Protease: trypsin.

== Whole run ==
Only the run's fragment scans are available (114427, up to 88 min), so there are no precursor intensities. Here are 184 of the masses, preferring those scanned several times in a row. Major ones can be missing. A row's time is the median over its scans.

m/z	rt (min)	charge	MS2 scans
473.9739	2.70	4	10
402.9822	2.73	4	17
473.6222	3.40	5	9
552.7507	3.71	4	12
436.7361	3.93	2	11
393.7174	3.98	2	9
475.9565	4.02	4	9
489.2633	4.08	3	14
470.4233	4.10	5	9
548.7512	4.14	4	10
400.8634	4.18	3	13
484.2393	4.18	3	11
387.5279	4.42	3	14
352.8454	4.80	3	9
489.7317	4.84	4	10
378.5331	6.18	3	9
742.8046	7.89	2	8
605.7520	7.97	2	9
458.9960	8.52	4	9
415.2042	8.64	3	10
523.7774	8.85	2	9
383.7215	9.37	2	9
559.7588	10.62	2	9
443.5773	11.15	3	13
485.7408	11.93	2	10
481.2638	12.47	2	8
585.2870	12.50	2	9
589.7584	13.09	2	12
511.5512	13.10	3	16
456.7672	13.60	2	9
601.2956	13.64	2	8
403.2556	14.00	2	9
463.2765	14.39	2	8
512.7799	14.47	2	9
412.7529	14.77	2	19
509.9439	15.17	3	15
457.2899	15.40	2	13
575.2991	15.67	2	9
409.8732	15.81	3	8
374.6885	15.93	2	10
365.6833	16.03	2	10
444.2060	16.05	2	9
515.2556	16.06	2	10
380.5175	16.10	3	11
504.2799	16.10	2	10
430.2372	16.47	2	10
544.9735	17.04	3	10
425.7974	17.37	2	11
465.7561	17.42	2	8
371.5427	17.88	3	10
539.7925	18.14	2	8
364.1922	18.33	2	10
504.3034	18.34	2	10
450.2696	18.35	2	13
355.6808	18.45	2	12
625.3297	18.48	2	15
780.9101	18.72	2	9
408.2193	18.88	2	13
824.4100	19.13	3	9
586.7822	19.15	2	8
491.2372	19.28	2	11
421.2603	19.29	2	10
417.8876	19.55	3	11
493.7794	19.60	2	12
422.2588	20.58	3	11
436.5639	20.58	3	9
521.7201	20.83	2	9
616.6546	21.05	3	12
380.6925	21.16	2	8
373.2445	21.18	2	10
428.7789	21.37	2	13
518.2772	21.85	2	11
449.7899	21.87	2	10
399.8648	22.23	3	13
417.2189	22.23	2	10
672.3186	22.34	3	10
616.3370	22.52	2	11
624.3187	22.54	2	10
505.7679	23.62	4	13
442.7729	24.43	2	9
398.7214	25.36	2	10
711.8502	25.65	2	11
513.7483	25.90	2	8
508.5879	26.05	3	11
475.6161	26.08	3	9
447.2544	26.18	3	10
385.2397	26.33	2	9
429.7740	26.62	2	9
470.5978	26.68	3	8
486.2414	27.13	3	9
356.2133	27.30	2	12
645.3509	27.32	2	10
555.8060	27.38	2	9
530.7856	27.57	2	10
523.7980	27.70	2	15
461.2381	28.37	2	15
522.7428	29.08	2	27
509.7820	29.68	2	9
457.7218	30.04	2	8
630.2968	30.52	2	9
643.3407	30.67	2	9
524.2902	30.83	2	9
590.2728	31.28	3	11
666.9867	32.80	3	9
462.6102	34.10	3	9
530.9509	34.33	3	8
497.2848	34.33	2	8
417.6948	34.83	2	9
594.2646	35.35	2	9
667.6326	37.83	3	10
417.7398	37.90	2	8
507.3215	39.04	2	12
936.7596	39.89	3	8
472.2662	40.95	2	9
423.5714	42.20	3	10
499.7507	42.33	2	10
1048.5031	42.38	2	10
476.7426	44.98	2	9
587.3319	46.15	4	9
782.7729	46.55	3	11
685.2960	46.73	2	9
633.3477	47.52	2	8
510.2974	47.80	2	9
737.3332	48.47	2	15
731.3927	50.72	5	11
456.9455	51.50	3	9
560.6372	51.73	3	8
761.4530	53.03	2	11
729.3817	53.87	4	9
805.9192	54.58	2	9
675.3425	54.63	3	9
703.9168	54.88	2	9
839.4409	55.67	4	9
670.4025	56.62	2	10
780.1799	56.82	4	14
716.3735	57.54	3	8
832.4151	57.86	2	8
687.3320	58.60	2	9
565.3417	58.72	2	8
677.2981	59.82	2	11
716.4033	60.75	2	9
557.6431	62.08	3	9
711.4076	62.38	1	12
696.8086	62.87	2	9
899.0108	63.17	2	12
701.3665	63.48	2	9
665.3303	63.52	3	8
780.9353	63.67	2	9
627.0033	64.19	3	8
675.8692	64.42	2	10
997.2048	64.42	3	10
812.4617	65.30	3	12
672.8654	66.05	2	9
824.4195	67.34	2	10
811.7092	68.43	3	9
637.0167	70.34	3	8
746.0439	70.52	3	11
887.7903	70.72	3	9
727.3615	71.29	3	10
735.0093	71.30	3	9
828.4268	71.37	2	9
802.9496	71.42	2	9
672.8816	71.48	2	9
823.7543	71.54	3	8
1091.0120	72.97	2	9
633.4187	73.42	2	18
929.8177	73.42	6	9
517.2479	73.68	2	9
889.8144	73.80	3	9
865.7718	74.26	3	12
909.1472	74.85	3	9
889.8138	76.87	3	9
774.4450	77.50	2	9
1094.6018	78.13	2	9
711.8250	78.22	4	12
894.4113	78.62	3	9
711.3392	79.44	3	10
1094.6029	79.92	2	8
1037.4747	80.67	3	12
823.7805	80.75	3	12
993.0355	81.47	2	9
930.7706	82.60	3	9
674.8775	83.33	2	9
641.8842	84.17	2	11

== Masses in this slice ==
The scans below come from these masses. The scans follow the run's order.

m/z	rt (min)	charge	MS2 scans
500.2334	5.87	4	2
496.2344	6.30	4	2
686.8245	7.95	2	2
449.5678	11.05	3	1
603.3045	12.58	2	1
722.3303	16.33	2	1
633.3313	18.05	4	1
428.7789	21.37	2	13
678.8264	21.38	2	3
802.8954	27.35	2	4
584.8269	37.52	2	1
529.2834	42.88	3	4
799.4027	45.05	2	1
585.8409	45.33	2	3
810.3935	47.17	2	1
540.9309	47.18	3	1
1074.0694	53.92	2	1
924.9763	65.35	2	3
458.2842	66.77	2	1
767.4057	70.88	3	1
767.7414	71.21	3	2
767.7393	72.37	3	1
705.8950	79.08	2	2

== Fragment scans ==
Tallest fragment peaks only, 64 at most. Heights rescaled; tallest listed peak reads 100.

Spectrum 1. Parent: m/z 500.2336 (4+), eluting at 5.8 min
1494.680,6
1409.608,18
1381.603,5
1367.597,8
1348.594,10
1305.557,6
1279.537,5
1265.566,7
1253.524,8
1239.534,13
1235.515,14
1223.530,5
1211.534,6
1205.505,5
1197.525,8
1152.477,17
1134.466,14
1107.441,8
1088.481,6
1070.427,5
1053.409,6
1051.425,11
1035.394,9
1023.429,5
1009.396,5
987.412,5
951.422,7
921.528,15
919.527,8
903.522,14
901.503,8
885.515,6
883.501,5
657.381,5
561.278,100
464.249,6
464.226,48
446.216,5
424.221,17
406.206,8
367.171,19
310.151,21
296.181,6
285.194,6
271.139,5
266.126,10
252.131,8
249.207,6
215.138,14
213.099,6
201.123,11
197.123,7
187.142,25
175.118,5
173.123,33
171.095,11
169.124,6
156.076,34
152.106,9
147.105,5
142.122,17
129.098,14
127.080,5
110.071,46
Candidates, best first:
  LTVASHEEM[Oxidation]HNTAPPGPGH (90%)
Peak assignments:
  110.07 H immonium
  156.08 y1
  187.14 a2
  201.12 internal-TV
  213.10 y2
  215.14 b2
  310.15 y3
  367.17 y4
  406.21 internal-PPGPG
  464.23 y5
  561.28 y6
  1265.57 b11
  1348.59 b12-18

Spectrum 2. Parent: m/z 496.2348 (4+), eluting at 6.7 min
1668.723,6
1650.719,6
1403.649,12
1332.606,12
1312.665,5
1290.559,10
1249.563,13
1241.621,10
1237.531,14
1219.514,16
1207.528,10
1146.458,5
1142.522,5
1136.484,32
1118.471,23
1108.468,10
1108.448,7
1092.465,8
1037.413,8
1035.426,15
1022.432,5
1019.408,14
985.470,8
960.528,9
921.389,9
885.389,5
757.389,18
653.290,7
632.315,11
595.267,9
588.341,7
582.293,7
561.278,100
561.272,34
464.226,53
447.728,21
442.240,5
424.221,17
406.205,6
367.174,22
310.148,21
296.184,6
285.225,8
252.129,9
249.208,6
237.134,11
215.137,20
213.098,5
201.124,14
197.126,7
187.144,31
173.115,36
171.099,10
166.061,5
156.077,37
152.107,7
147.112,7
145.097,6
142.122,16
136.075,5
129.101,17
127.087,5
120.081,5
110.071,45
Against scan 1, the neutral mass is about 16.00 Da lighter. Shared peaks include scan 1's b2, y1, y2, y3, y4, y5 and y6. Moved by the same mass: scan 1's b11 to 1249.56.
Candidates, best first:
  LTVASHEEMHNTAPPGPGH (99%)
Peak assignments:
  110.07 H immonium
  156.08 y1
  187.14 a2
  197.13 b2-18
  201.12 internal-TV
  213.10 y2
  215.14 b2
  310.15 y3
  367.17 y4
  464.23 y5
  561.28 y6
  632.32 y7
  1249.56 b11
  1332.61 b12-18
  1403.65 b13-18
  1650.72 y16-18
  1668.72 y16

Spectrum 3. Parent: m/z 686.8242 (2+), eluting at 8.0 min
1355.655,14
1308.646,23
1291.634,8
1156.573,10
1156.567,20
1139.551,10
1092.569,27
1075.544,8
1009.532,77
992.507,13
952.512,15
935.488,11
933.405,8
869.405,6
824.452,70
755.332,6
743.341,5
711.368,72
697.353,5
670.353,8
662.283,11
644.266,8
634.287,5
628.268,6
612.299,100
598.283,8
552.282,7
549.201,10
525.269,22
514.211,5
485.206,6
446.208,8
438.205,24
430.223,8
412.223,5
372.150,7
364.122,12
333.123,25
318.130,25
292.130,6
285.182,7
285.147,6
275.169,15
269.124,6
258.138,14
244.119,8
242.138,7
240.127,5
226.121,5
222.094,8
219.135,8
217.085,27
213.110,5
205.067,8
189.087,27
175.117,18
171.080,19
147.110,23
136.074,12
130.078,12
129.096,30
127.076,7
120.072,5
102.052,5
Candidates, best first:
  SEM[Oxidation]GQLVSSYQK (99%)
Peak assignments:
  136.07 Y immonium
  189.09 a2
  217.09 b2
  275.17 y2
  292.13 internal-YQ
  333.12 internal-M[Oxidation]GQ
  364.12 b3
  446.21 internal-M[Oxidation]GQL
  525.27 y4
  549.20 b5
  598.28 b6-64
  612.30 y5
  634.29 a6
  644.27 b6-18
  662.28 b6
  697.35 b7-64
  711.37 y6
  743.34 b7-18
  824.45 y7
  935.49 y8-17
  952.51 y8
  992.51 y9-17
  1009.53 y9
  1092.57 y10-64
  1139.55 y10-17
  1156.57 y10

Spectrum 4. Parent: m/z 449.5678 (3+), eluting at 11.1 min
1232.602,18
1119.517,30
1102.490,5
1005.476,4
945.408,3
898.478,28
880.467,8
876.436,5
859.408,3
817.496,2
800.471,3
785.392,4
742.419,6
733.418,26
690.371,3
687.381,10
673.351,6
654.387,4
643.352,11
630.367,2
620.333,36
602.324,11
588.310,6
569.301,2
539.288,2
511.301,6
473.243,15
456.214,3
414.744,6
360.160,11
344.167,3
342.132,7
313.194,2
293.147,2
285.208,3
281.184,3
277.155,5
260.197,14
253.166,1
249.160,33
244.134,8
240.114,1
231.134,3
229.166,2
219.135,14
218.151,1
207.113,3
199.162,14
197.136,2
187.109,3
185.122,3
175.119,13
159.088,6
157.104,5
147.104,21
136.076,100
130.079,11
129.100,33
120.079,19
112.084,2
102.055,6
Candidates, best first:
  IINEGEFRPDR with an M+1 precursor (99%)
Peak assignments:
  102.06 E immonium
  120.08 F immonium
  175.12 y1
  673.35 parent^2
  690.37 y5
  859.41 y7-17
  876.44 y7
  1005.48 y8
  1102.49 y9-17
  1119.52 y9
  1232.60 y10

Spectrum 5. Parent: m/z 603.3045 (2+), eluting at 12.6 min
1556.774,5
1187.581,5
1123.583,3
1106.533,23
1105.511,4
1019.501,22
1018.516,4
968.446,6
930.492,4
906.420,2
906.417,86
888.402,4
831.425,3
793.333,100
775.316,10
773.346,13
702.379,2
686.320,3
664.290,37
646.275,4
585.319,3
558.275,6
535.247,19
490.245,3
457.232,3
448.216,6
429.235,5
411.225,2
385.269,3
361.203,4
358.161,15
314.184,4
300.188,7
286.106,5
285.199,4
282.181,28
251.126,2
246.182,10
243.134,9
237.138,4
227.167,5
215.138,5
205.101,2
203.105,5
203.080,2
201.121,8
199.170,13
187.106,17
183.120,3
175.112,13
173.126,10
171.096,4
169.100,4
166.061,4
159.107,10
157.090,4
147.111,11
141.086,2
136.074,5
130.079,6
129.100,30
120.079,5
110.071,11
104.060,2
Candidates, best first:
  VSIIEESSGER (99%)
Peak assignments:
  169.10 b2-18
  187.11 b2
  215.14 internal-IE-28
  243.13 internal-IE
  282.18 b3-18
  300.19 b3
  448.22 y4
  535.25 y5
  646.28 y6-18
  664.29 y6
  775.32 y7-18
  793.33 y7
  888.40 y8-18
  906.42 y8
  1019.50 y9
  1106.53 y10

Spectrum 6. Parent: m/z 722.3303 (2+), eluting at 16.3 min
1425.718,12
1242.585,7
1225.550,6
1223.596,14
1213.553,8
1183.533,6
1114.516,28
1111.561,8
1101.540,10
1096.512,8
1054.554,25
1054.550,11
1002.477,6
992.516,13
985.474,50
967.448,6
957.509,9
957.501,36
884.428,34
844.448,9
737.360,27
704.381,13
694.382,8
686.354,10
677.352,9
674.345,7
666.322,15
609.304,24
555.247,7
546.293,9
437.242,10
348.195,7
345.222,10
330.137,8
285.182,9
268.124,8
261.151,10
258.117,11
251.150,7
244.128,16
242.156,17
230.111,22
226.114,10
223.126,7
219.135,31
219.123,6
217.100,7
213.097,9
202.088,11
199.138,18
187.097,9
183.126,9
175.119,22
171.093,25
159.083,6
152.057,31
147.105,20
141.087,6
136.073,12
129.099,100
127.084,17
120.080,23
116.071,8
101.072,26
Candidates, best first:
  SNQETFANDYVR (99%)
Peak assignments:
  101.07 Q immonium
  120.08 F immonium
  136.07 Y immonium
  175.12 y1
  330.14 b3
  666.32 y5
  737.36 y6
  884.43 y7
  985.47 y8
  1096.51 y9-18
  1114.52 y9
  1225.55 y10-17
  1242.59 y10

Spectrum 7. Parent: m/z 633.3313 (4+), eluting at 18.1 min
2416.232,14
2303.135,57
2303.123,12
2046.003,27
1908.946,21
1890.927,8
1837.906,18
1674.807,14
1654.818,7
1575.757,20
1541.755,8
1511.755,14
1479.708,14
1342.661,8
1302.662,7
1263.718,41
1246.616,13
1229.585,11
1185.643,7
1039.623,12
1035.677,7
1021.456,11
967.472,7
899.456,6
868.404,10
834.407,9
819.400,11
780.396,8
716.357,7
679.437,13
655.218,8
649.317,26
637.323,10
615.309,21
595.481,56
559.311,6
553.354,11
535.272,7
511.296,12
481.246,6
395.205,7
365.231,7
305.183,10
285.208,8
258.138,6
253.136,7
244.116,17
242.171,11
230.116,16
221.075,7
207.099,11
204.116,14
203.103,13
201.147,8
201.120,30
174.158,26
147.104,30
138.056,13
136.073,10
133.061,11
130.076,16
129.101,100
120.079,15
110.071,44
Candidates, best first:
  LISGLHASIGTHLSNEHLNTETGK with an M+1 precursor (99%)
Peak assignments:
  110.07 H immonium
  129.10 y1-18
  305.18 y3
  395.21 internal-SGLH
  535.27 y5
  649.32 y6
  819.40 y15^2
  899.46 y8
  1229.59 y11
  1342.66 y12
  1479.71 y13
  1837.91 y17
  1890.93 y18-18
  1908.95 y18
  2046.00 y19
  2303.14 y22
  2416.23 y23

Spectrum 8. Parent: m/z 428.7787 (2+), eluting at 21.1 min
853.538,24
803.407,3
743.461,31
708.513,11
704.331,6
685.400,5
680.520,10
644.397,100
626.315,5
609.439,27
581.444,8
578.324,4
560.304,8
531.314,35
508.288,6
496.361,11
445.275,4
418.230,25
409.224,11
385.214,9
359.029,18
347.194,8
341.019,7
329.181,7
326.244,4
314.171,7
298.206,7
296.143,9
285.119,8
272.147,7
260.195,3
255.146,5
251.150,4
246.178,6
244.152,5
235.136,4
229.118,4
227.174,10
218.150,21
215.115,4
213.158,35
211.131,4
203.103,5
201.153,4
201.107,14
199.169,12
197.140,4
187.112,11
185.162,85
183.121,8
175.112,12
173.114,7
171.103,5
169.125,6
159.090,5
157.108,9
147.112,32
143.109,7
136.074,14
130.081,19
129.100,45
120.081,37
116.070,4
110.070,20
Candidates, best first:
  IVILAEAK (99%)
Peak assignments:
  147.11 y1
  185.16 a2
  201.11 y4-17^2
  213.16 b2
  218.15 y2
  227.17 internal-IL
  314.17 internal-LAE
  326.24 b3
  329.18 y3-18
  347.19 y3
  418.23 y4
  531.31 y5
  644.40 y6
  743.46 y7

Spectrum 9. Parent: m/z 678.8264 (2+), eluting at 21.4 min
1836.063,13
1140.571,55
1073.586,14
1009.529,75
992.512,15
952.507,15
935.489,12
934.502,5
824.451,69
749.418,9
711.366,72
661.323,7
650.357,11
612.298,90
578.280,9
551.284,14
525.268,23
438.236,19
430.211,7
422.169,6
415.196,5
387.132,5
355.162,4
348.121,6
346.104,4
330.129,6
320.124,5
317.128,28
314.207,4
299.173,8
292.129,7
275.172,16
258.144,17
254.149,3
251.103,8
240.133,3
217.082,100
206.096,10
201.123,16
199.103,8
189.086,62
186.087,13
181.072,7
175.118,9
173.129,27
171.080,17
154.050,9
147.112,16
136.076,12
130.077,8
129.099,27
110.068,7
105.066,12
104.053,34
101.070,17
Relative to scan 3, the neutral mass is about 16.00 Da lighter. Recurring here: that scan's b2, y2, y4, y5, y6, y7, y8 and y9. Moved by the same mass: that scan's b3 to 348.12, y10 to 1140.57.
Candidates, best first:
  SEMGQLVSSYQK (99%)
Peak assignments:
  101.07 Q immonium
  104.05 M immonium
  136.08 Y immonium
  147.11 y1
  186.09 internal-GQ
  189.09 a2
  217.08 b2
  251.10 internal-SY
  258.14 y2-17
  275.17 y2
  292.13 internal-YQ
  299.17 internal-GQL
  317.13 internal-MGQ
  320.12 a3
  348.12 b3
  387.13 b4-18
  430.21 internal-MGQL
  438.24 y3
  525.27 y4
  612.30 y5
  711.37 y6
  824.45 y7
  934.50 y8-18
  935.49 y8-17
  952.51 y8
  992.51 y9-17
  1009.53 y9
  1140.57 y10

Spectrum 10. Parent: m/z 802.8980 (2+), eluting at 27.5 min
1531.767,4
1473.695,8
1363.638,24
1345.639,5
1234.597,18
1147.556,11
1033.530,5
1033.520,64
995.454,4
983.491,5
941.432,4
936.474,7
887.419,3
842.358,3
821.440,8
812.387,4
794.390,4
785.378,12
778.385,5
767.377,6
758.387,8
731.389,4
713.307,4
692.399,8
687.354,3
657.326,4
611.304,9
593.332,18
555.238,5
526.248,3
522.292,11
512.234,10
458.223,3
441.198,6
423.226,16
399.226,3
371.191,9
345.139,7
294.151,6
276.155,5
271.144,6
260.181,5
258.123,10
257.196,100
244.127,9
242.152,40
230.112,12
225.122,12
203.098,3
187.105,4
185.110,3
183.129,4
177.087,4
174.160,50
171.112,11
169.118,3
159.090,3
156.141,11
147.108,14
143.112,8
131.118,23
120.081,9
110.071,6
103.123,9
Candidates, best first:
  LQESNPDEVAVFEK (90%)
Peak assignments:
  120.08 F immonium
  171.11 internal-VA
  225.12 b2-17
  242.15 b2
  276.16 y2
  345.14 internal-QES
  371.19 b3
  399.23 internal-EVAV
  423.23 y3
  441.20 b4-17
  458.22 b4
  512.23 internal-PDEVA
  522.29 y4
  555.24 b5-17
  593.33 y5
  611.30 internal-PDEVAV
  692.40 y6
  794.39 parent-17^2
  821.44 y7
  936.47 y8
  1033.52 y9
  1147.56 y10
  1234.60 y11
  1345.64 y12-18
  1363.64 y12
  1473.70 y13-18

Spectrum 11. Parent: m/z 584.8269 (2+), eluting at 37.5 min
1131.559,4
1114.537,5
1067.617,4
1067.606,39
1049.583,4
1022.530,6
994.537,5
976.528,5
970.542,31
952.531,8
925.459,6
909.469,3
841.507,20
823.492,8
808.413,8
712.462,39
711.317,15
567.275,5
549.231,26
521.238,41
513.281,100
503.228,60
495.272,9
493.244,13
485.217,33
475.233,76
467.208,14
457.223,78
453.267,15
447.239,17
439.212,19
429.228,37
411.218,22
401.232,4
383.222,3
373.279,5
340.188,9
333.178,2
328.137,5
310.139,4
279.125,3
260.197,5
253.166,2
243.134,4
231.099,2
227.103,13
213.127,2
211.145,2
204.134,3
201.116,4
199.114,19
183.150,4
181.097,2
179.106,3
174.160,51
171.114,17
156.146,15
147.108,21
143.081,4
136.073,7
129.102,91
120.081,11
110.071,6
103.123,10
Candidates, best first:
  TPEEPIELIK (90%)
  TPEEPLELIK (10%)
Mass alone cannot separate the I and L versions.
Peak assignments, taking the likeliest candidate:
  129.10 y1-18
  171.11 a2
  181.10 b2-18
  260.20 y2
  310.14 b3-18
  373.28 y3
  712.46 y6
  823.49 y7-18
  841.51 y7
  909.47 b8
  952.53 y8-18
  970.54 y8
  1022.53 b9
  1049.58 y9-18
  1067.61 y9

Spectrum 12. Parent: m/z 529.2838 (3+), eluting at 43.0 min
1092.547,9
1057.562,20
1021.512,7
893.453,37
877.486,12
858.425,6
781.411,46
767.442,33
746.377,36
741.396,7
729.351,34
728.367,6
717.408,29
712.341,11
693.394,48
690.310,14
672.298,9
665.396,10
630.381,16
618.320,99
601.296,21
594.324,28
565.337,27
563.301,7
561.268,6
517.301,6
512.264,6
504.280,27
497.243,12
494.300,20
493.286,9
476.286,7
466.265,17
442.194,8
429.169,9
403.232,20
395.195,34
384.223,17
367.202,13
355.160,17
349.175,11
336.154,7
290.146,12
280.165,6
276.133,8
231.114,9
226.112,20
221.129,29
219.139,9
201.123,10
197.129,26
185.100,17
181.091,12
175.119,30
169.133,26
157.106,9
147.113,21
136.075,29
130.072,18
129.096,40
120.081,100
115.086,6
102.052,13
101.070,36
Candidates, best first:
  VPPSIAQFQNTLDR (99%)
Peak assignments:
  101.07 Q immonium
  120.08 F immonium
  169.13 a2
  175.12 y1
  197.13 b2
  201.12 internal-SI
  276.13 internal-QF
  290.15 y2
  403.23 y3
  466.27 internal-PPSIA
  476.29 b5-18
  494.30 b5
  504.28 y4
  565.34 b6
  594.32 internal-PPSIAQ
  601.30 y5-17
  618.32 y5
  665.40 a7
  693.39 b7
  728.37 y6-18
  729.35 y6-17
  746.38 y6
  893.45 y7
  1021.51 y8
  1092.55 y9
Probably co-isolated: TFSPQEISSM[Oxidation]VLTK, 3+, precursor 528.60. Ions: y1 147.11, b3 336.15, b5 561.27, b6 690.31, y7 781.41

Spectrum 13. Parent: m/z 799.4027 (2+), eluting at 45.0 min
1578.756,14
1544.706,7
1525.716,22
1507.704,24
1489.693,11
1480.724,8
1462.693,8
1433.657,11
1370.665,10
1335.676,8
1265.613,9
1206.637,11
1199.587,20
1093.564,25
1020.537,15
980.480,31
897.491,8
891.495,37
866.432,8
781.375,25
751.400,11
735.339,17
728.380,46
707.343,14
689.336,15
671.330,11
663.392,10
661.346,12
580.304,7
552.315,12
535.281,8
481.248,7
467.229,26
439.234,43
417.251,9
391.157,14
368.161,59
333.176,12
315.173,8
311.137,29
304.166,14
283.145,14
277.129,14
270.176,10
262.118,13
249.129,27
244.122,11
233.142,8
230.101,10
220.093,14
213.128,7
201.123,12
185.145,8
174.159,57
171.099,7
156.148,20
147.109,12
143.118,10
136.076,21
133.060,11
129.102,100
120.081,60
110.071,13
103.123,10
Candidates, best first:
  FNELINDTVNYVR with an M+1 precursor (85%)
Peak assignments:
  120.08 F immonium
  136.08 Y immonium
  262.12 b2
  391.16 b3
  751.40 y6
  866.43 y7
  980.48 y8
  1093.56 y9
  1206.64 y10
  1335.68 y11

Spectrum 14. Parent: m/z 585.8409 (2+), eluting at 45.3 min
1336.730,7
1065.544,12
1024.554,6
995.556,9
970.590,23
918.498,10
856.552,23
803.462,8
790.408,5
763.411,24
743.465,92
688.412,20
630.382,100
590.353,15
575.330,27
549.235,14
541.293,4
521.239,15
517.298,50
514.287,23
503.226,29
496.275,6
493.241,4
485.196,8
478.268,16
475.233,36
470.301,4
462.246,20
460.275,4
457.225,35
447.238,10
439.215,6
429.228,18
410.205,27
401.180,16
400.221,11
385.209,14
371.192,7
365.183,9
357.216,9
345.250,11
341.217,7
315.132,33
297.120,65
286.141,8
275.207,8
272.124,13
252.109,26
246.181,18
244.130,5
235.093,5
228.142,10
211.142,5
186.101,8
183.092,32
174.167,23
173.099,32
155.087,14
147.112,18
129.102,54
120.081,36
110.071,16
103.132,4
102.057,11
Candidates, best first:
  EANLLLGDVVK (99%)
Peak assignments:
  102.06 a1
  129.10 y1-18
  147.11 y1
  246.18 y2
  272.12 internal-GDV
  286.14 internal-LGD
  297.12 b3-18
  315.13 b3
  341.22 internal-NLL
  345.25 y3
  371.19 internal-GDVV
  385.21 internal-LGDV
  410.21 b4-18
  460.28 y4
  517.30 y5
  541.29 b5
  630.38 y6
  743.47 y7
  856.55 y8
  970.59 y9
  1024.55 b10

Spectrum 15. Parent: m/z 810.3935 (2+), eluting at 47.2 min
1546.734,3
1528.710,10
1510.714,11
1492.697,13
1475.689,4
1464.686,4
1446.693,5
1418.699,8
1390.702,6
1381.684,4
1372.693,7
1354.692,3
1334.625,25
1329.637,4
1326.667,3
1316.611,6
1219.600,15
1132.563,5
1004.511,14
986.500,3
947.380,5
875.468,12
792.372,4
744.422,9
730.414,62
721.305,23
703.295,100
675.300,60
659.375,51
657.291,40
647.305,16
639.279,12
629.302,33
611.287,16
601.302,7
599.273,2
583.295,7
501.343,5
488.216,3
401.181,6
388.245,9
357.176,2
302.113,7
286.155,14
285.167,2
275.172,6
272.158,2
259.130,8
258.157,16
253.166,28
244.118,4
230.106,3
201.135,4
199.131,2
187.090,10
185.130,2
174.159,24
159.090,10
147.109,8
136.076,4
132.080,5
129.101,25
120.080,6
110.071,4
Candidates, best first:
  VWDSQEMDQLLQK (99%)
Peak assignments:
  129.10 y1-18
  159.09 W immonium
  258.16 a2
  275.17 y2
  286.16 b2
  401.18 b3
  488.22 b4
  501.34 y4
  601.30 y10-18^2
  744.42 y6
  875.47 y7
  986.50 y8-18
  1004.51 y8
  1132.56 y9
  1219.60 y10
  1316.61 y11-18
  1334.63 y11

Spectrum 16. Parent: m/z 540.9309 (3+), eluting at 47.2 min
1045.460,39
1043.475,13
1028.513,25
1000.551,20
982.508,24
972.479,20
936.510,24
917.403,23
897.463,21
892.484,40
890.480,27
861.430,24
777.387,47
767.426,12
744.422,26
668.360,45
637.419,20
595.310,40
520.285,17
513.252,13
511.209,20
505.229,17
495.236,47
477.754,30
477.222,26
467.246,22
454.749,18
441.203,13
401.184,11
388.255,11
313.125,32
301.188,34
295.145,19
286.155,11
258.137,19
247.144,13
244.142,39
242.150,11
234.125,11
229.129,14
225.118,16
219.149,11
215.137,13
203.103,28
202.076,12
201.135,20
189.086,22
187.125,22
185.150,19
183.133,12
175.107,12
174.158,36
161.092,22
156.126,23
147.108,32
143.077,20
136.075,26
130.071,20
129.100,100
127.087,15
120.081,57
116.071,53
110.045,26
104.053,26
Candidates, best first:
  VWDSQEMDQLLQK with an M+1 precursor (35%)
Peak assignments:
  104.05 M immonium
  286.16 b2
  388.26 y3
  401.18 b3
  744.42 y6

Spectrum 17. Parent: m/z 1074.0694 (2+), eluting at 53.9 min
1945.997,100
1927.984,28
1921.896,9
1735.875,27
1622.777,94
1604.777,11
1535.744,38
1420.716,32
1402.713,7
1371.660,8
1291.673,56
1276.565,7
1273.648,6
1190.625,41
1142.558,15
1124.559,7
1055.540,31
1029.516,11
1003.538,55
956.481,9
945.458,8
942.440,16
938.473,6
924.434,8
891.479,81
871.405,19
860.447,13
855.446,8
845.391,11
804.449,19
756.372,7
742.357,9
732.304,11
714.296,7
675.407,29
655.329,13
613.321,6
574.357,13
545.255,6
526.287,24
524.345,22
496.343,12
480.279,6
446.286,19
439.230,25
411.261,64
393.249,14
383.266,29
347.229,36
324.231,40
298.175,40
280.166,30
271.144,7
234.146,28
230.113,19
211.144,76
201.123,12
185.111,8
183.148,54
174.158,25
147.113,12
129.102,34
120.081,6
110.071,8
Candidates, best first:
  ISPLLSDETDALSETQVLSK with an M+1 precursor (90%)
Peak assignments:
  129.10 y1-18
  147.11 y1
  183.15 internal-PL-28
  201.12 b2
  211.14 internal-PL
  230.11 internal-TQ
  234.15 y2
  280.17 b3-18
  298.18 b3
  347.23 y3
  383.27 a4
  393.25 b4-18
  411.26 b4
  524.35 b5
  526.29 internal-PLLSD
  574.36 y5
  655.33 internal-PLLSDE
  675.41 y6
  804.45 y7
  855.45 b8
  891.48 y8
  1142.56 b11
  1190.63 y11
  1291.67 y12
  1402.71 y13-18
  1420.72 y13
  1535.74 y14
  1604.78 y15-18
  1622.78 y15
  1735.88 y16
  1927.98 y18-18
  1946.00 y18

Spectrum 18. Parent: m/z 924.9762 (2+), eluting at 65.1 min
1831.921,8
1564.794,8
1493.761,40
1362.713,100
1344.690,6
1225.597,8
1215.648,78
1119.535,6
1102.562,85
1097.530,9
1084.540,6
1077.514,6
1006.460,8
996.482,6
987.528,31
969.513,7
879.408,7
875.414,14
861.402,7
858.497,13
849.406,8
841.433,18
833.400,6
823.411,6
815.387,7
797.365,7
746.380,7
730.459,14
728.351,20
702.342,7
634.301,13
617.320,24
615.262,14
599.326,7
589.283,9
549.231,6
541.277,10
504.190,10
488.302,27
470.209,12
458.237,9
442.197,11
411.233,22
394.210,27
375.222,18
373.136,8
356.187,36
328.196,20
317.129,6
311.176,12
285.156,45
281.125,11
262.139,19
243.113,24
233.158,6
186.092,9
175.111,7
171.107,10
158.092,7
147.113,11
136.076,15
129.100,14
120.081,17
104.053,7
Candidates, best first:
  LGNAMFIDEQLELLDK (99%)
Peak assignments:
  104.05 M immonium
  120.08 F immonium
  147.11 y1
  262.14 y2
  285.16 b3
  317.13 internal-NAM
  328.20 a4
  356.19 b4
  373.14 internal-DEQ
  375.22 y3
  470.21 b5-17
  488.30 y4
  599.33 y10-18^2
  634.30 b6
  858.50 y7
  969.51 y8-18
  987.53 y8
  1084.54 y9-18
  1102.56 y9
  1215.65 y10
  1344.69 y11-18
  1362.71 y11
  1493.76 y12
  1564.79 y13

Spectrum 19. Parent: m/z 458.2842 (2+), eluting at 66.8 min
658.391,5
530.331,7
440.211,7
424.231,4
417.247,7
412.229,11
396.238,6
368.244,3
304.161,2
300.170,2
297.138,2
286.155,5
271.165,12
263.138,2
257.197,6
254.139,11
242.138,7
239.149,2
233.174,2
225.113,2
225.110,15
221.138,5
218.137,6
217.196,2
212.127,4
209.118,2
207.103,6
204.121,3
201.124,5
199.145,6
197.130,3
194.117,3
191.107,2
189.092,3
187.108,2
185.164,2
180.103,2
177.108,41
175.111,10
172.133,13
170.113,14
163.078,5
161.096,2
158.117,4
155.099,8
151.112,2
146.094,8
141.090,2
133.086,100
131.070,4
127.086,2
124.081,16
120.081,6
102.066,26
Candidates, best first:
  KKELLER (40%)
  ASKVLIER (5%)
More than one sequence is compatible with the scan.
Peak assignments, taking the likeliest candidate:
  257.20 b2
  286.16 y2-18
  304.16 y2
  417.25 y3
  530.33 y4

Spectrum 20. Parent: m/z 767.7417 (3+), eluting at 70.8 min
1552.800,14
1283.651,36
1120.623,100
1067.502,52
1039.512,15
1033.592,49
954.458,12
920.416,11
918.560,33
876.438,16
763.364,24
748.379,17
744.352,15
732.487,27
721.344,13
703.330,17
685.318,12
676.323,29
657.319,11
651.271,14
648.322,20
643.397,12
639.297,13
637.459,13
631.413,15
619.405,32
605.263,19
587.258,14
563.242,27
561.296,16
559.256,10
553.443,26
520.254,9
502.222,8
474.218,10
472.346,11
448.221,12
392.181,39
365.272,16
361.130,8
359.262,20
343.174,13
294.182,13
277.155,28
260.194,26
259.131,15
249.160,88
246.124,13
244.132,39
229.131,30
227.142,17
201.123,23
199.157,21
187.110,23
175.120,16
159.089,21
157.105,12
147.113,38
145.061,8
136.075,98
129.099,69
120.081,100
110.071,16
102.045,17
Candidates, best first:
  IYDIDKDGFISN[Deamidated]GELFIVLK with an M+1 precursor (90%)
Peak assignments:
  120.08 F immonium
  136.08 Y immonium
  147.11 y1
  201.12 internal-IS
  249.16 a2
  260.19 y2
  277.16 b2
  359.26 y3
  392.18 b3
  472.35 y4
  748.38 b6
  918.56 y8
  1033.59 y9
  1067.50 b9
  1120.62 y10
  1552.80 y14

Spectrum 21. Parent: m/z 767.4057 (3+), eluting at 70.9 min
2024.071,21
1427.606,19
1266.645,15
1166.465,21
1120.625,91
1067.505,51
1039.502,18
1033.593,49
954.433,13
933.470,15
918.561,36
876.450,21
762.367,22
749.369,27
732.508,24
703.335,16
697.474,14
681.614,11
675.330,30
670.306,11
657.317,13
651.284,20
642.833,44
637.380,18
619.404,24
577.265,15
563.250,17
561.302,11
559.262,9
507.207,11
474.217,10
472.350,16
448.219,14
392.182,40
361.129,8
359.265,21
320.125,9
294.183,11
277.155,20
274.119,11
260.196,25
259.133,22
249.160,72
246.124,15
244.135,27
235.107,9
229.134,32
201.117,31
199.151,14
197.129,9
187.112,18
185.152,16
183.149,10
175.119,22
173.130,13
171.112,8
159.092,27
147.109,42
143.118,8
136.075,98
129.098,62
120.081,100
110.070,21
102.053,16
Candidates, best first:
  IYDIDKDGFISN[Deamidated]GELFIVLK (99%)
Peak assignments:
  120.08 F immonium
  136.08 Y immonium
  249.16 a2
  260.20 y2
  277.16 b2
  320.13 internal-DGF
  359.27 y3
  392.18 b3
  448.22 internal-KDGF
  472.35 y4
  507.21 internal-YDID
  732.51 y6
  918.56 y8
  1033.59 y9
  1067.51 b9
  1120.63 y10
  2024.07 y18

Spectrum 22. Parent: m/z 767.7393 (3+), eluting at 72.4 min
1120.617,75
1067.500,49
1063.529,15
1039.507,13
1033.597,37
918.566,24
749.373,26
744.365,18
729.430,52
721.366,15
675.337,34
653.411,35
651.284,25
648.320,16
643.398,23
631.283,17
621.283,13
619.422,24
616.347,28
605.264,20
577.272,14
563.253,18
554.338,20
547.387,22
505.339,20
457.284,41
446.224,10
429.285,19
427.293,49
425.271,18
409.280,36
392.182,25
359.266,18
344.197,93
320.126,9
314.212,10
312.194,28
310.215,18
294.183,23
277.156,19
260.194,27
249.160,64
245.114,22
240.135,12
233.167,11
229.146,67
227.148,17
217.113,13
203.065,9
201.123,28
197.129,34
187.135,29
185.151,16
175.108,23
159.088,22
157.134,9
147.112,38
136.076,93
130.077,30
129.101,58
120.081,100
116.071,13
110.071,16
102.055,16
Candidates, best first:
  IYDIDKDGFISN[Deamidated]GELFIVLK with an M+1 precursor (80%)
Peak assignments:
  102.06 E immonium
  120.08 F immonium
  129.10 y1-18
  136.08 Y immonium
  147.11 y1
  249.16 a2
  260.19 y2
  277.16 b2
  310.22 y5^2
  320.13 internal-DGF
  359.27 y3
  392.18 b3
  619.42 y5
  918.57 y8
  1033.60 y9
  1039.51 a9
  1067.50 b9
  1120.62 y10

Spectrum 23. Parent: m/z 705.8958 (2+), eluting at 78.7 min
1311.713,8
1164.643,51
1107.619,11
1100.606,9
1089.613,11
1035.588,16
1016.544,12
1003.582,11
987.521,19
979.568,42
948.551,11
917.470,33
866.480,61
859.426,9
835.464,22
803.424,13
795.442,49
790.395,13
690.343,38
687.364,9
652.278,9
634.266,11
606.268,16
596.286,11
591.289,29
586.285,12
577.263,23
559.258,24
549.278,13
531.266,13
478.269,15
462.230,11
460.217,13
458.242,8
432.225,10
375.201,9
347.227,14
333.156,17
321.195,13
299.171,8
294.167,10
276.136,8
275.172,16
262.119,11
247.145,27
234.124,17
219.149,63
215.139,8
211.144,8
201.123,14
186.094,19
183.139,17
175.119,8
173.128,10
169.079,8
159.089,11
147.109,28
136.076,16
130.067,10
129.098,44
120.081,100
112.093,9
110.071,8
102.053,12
Candidates, best first:
  VFGQLAGFLMSIK (99%)
Peak assignments:
  120.08 F immonium
  219.15 a2
  247.15 b2
  276.14 internal-AGF
  299.17 internal-GQL
  333.16 internal-FGQ
  347.23 y3
  432.23 b4
  478.27 y4
  795.44 y7
  866.48 y8
  979.57 y9
  1089.61 y10-18
  1107.62 y10
  1164.64 y11
  1311.71 y12

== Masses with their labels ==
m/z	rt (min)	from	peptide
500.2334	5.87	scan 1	LTVASHEEM[Oxidation]HNTAPPGPGH
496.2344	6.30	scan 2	LTVASHEEMHNTAPPGPGH
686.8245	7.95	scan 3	SEM[Oxidation]GQLVSSYQK
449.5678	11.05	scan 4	IINEGEFRPDR with an M+1 precursor
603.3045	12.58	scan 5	VSIIEESSGER
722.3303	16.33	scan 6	SNQETFANDYVR
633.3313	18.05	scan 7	LISGLHASIGTHLSNEHLNTETGK with an M+1 precursor
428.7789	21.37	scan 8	IVILAEAK
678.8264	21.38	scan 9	SEMGQLVSSYQK
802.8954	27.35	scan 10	LQESNPDEVAVFEK
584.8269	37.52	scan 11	TPEEPIELIK
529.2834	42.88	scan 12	VPPSIAQFQNTLDR
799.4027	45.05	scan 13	FNELINDTVNYVR with an M+1 precursor
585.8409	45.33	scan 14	EANLLLGDVVK
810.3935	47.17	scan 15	VWDSQEMDQLLQK
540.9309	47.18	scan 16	VWDSQEMDQLLQK with an M+1 precursor (only a guess)
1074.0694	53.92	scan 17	ISPLLSDETDALSETQVLSK with an M+1 precursor
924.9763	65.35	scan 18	LGNAMFIDEQLELLDK
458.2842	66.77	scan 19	KKELLER (only a guess)
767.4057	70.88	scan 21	IYDIDKDGFISN[Deamidated]GELFIVLK
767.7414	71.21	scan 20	IYDIDKDGFISN[Deamidated]GELFIVLK with an M+1 precursor
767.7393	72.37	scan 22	IYDIDKDGFISN[Deamidated]GELFIVLK with an M+1 precursor (uncertain)
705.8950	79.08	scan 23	VFGQLAGFLMSIK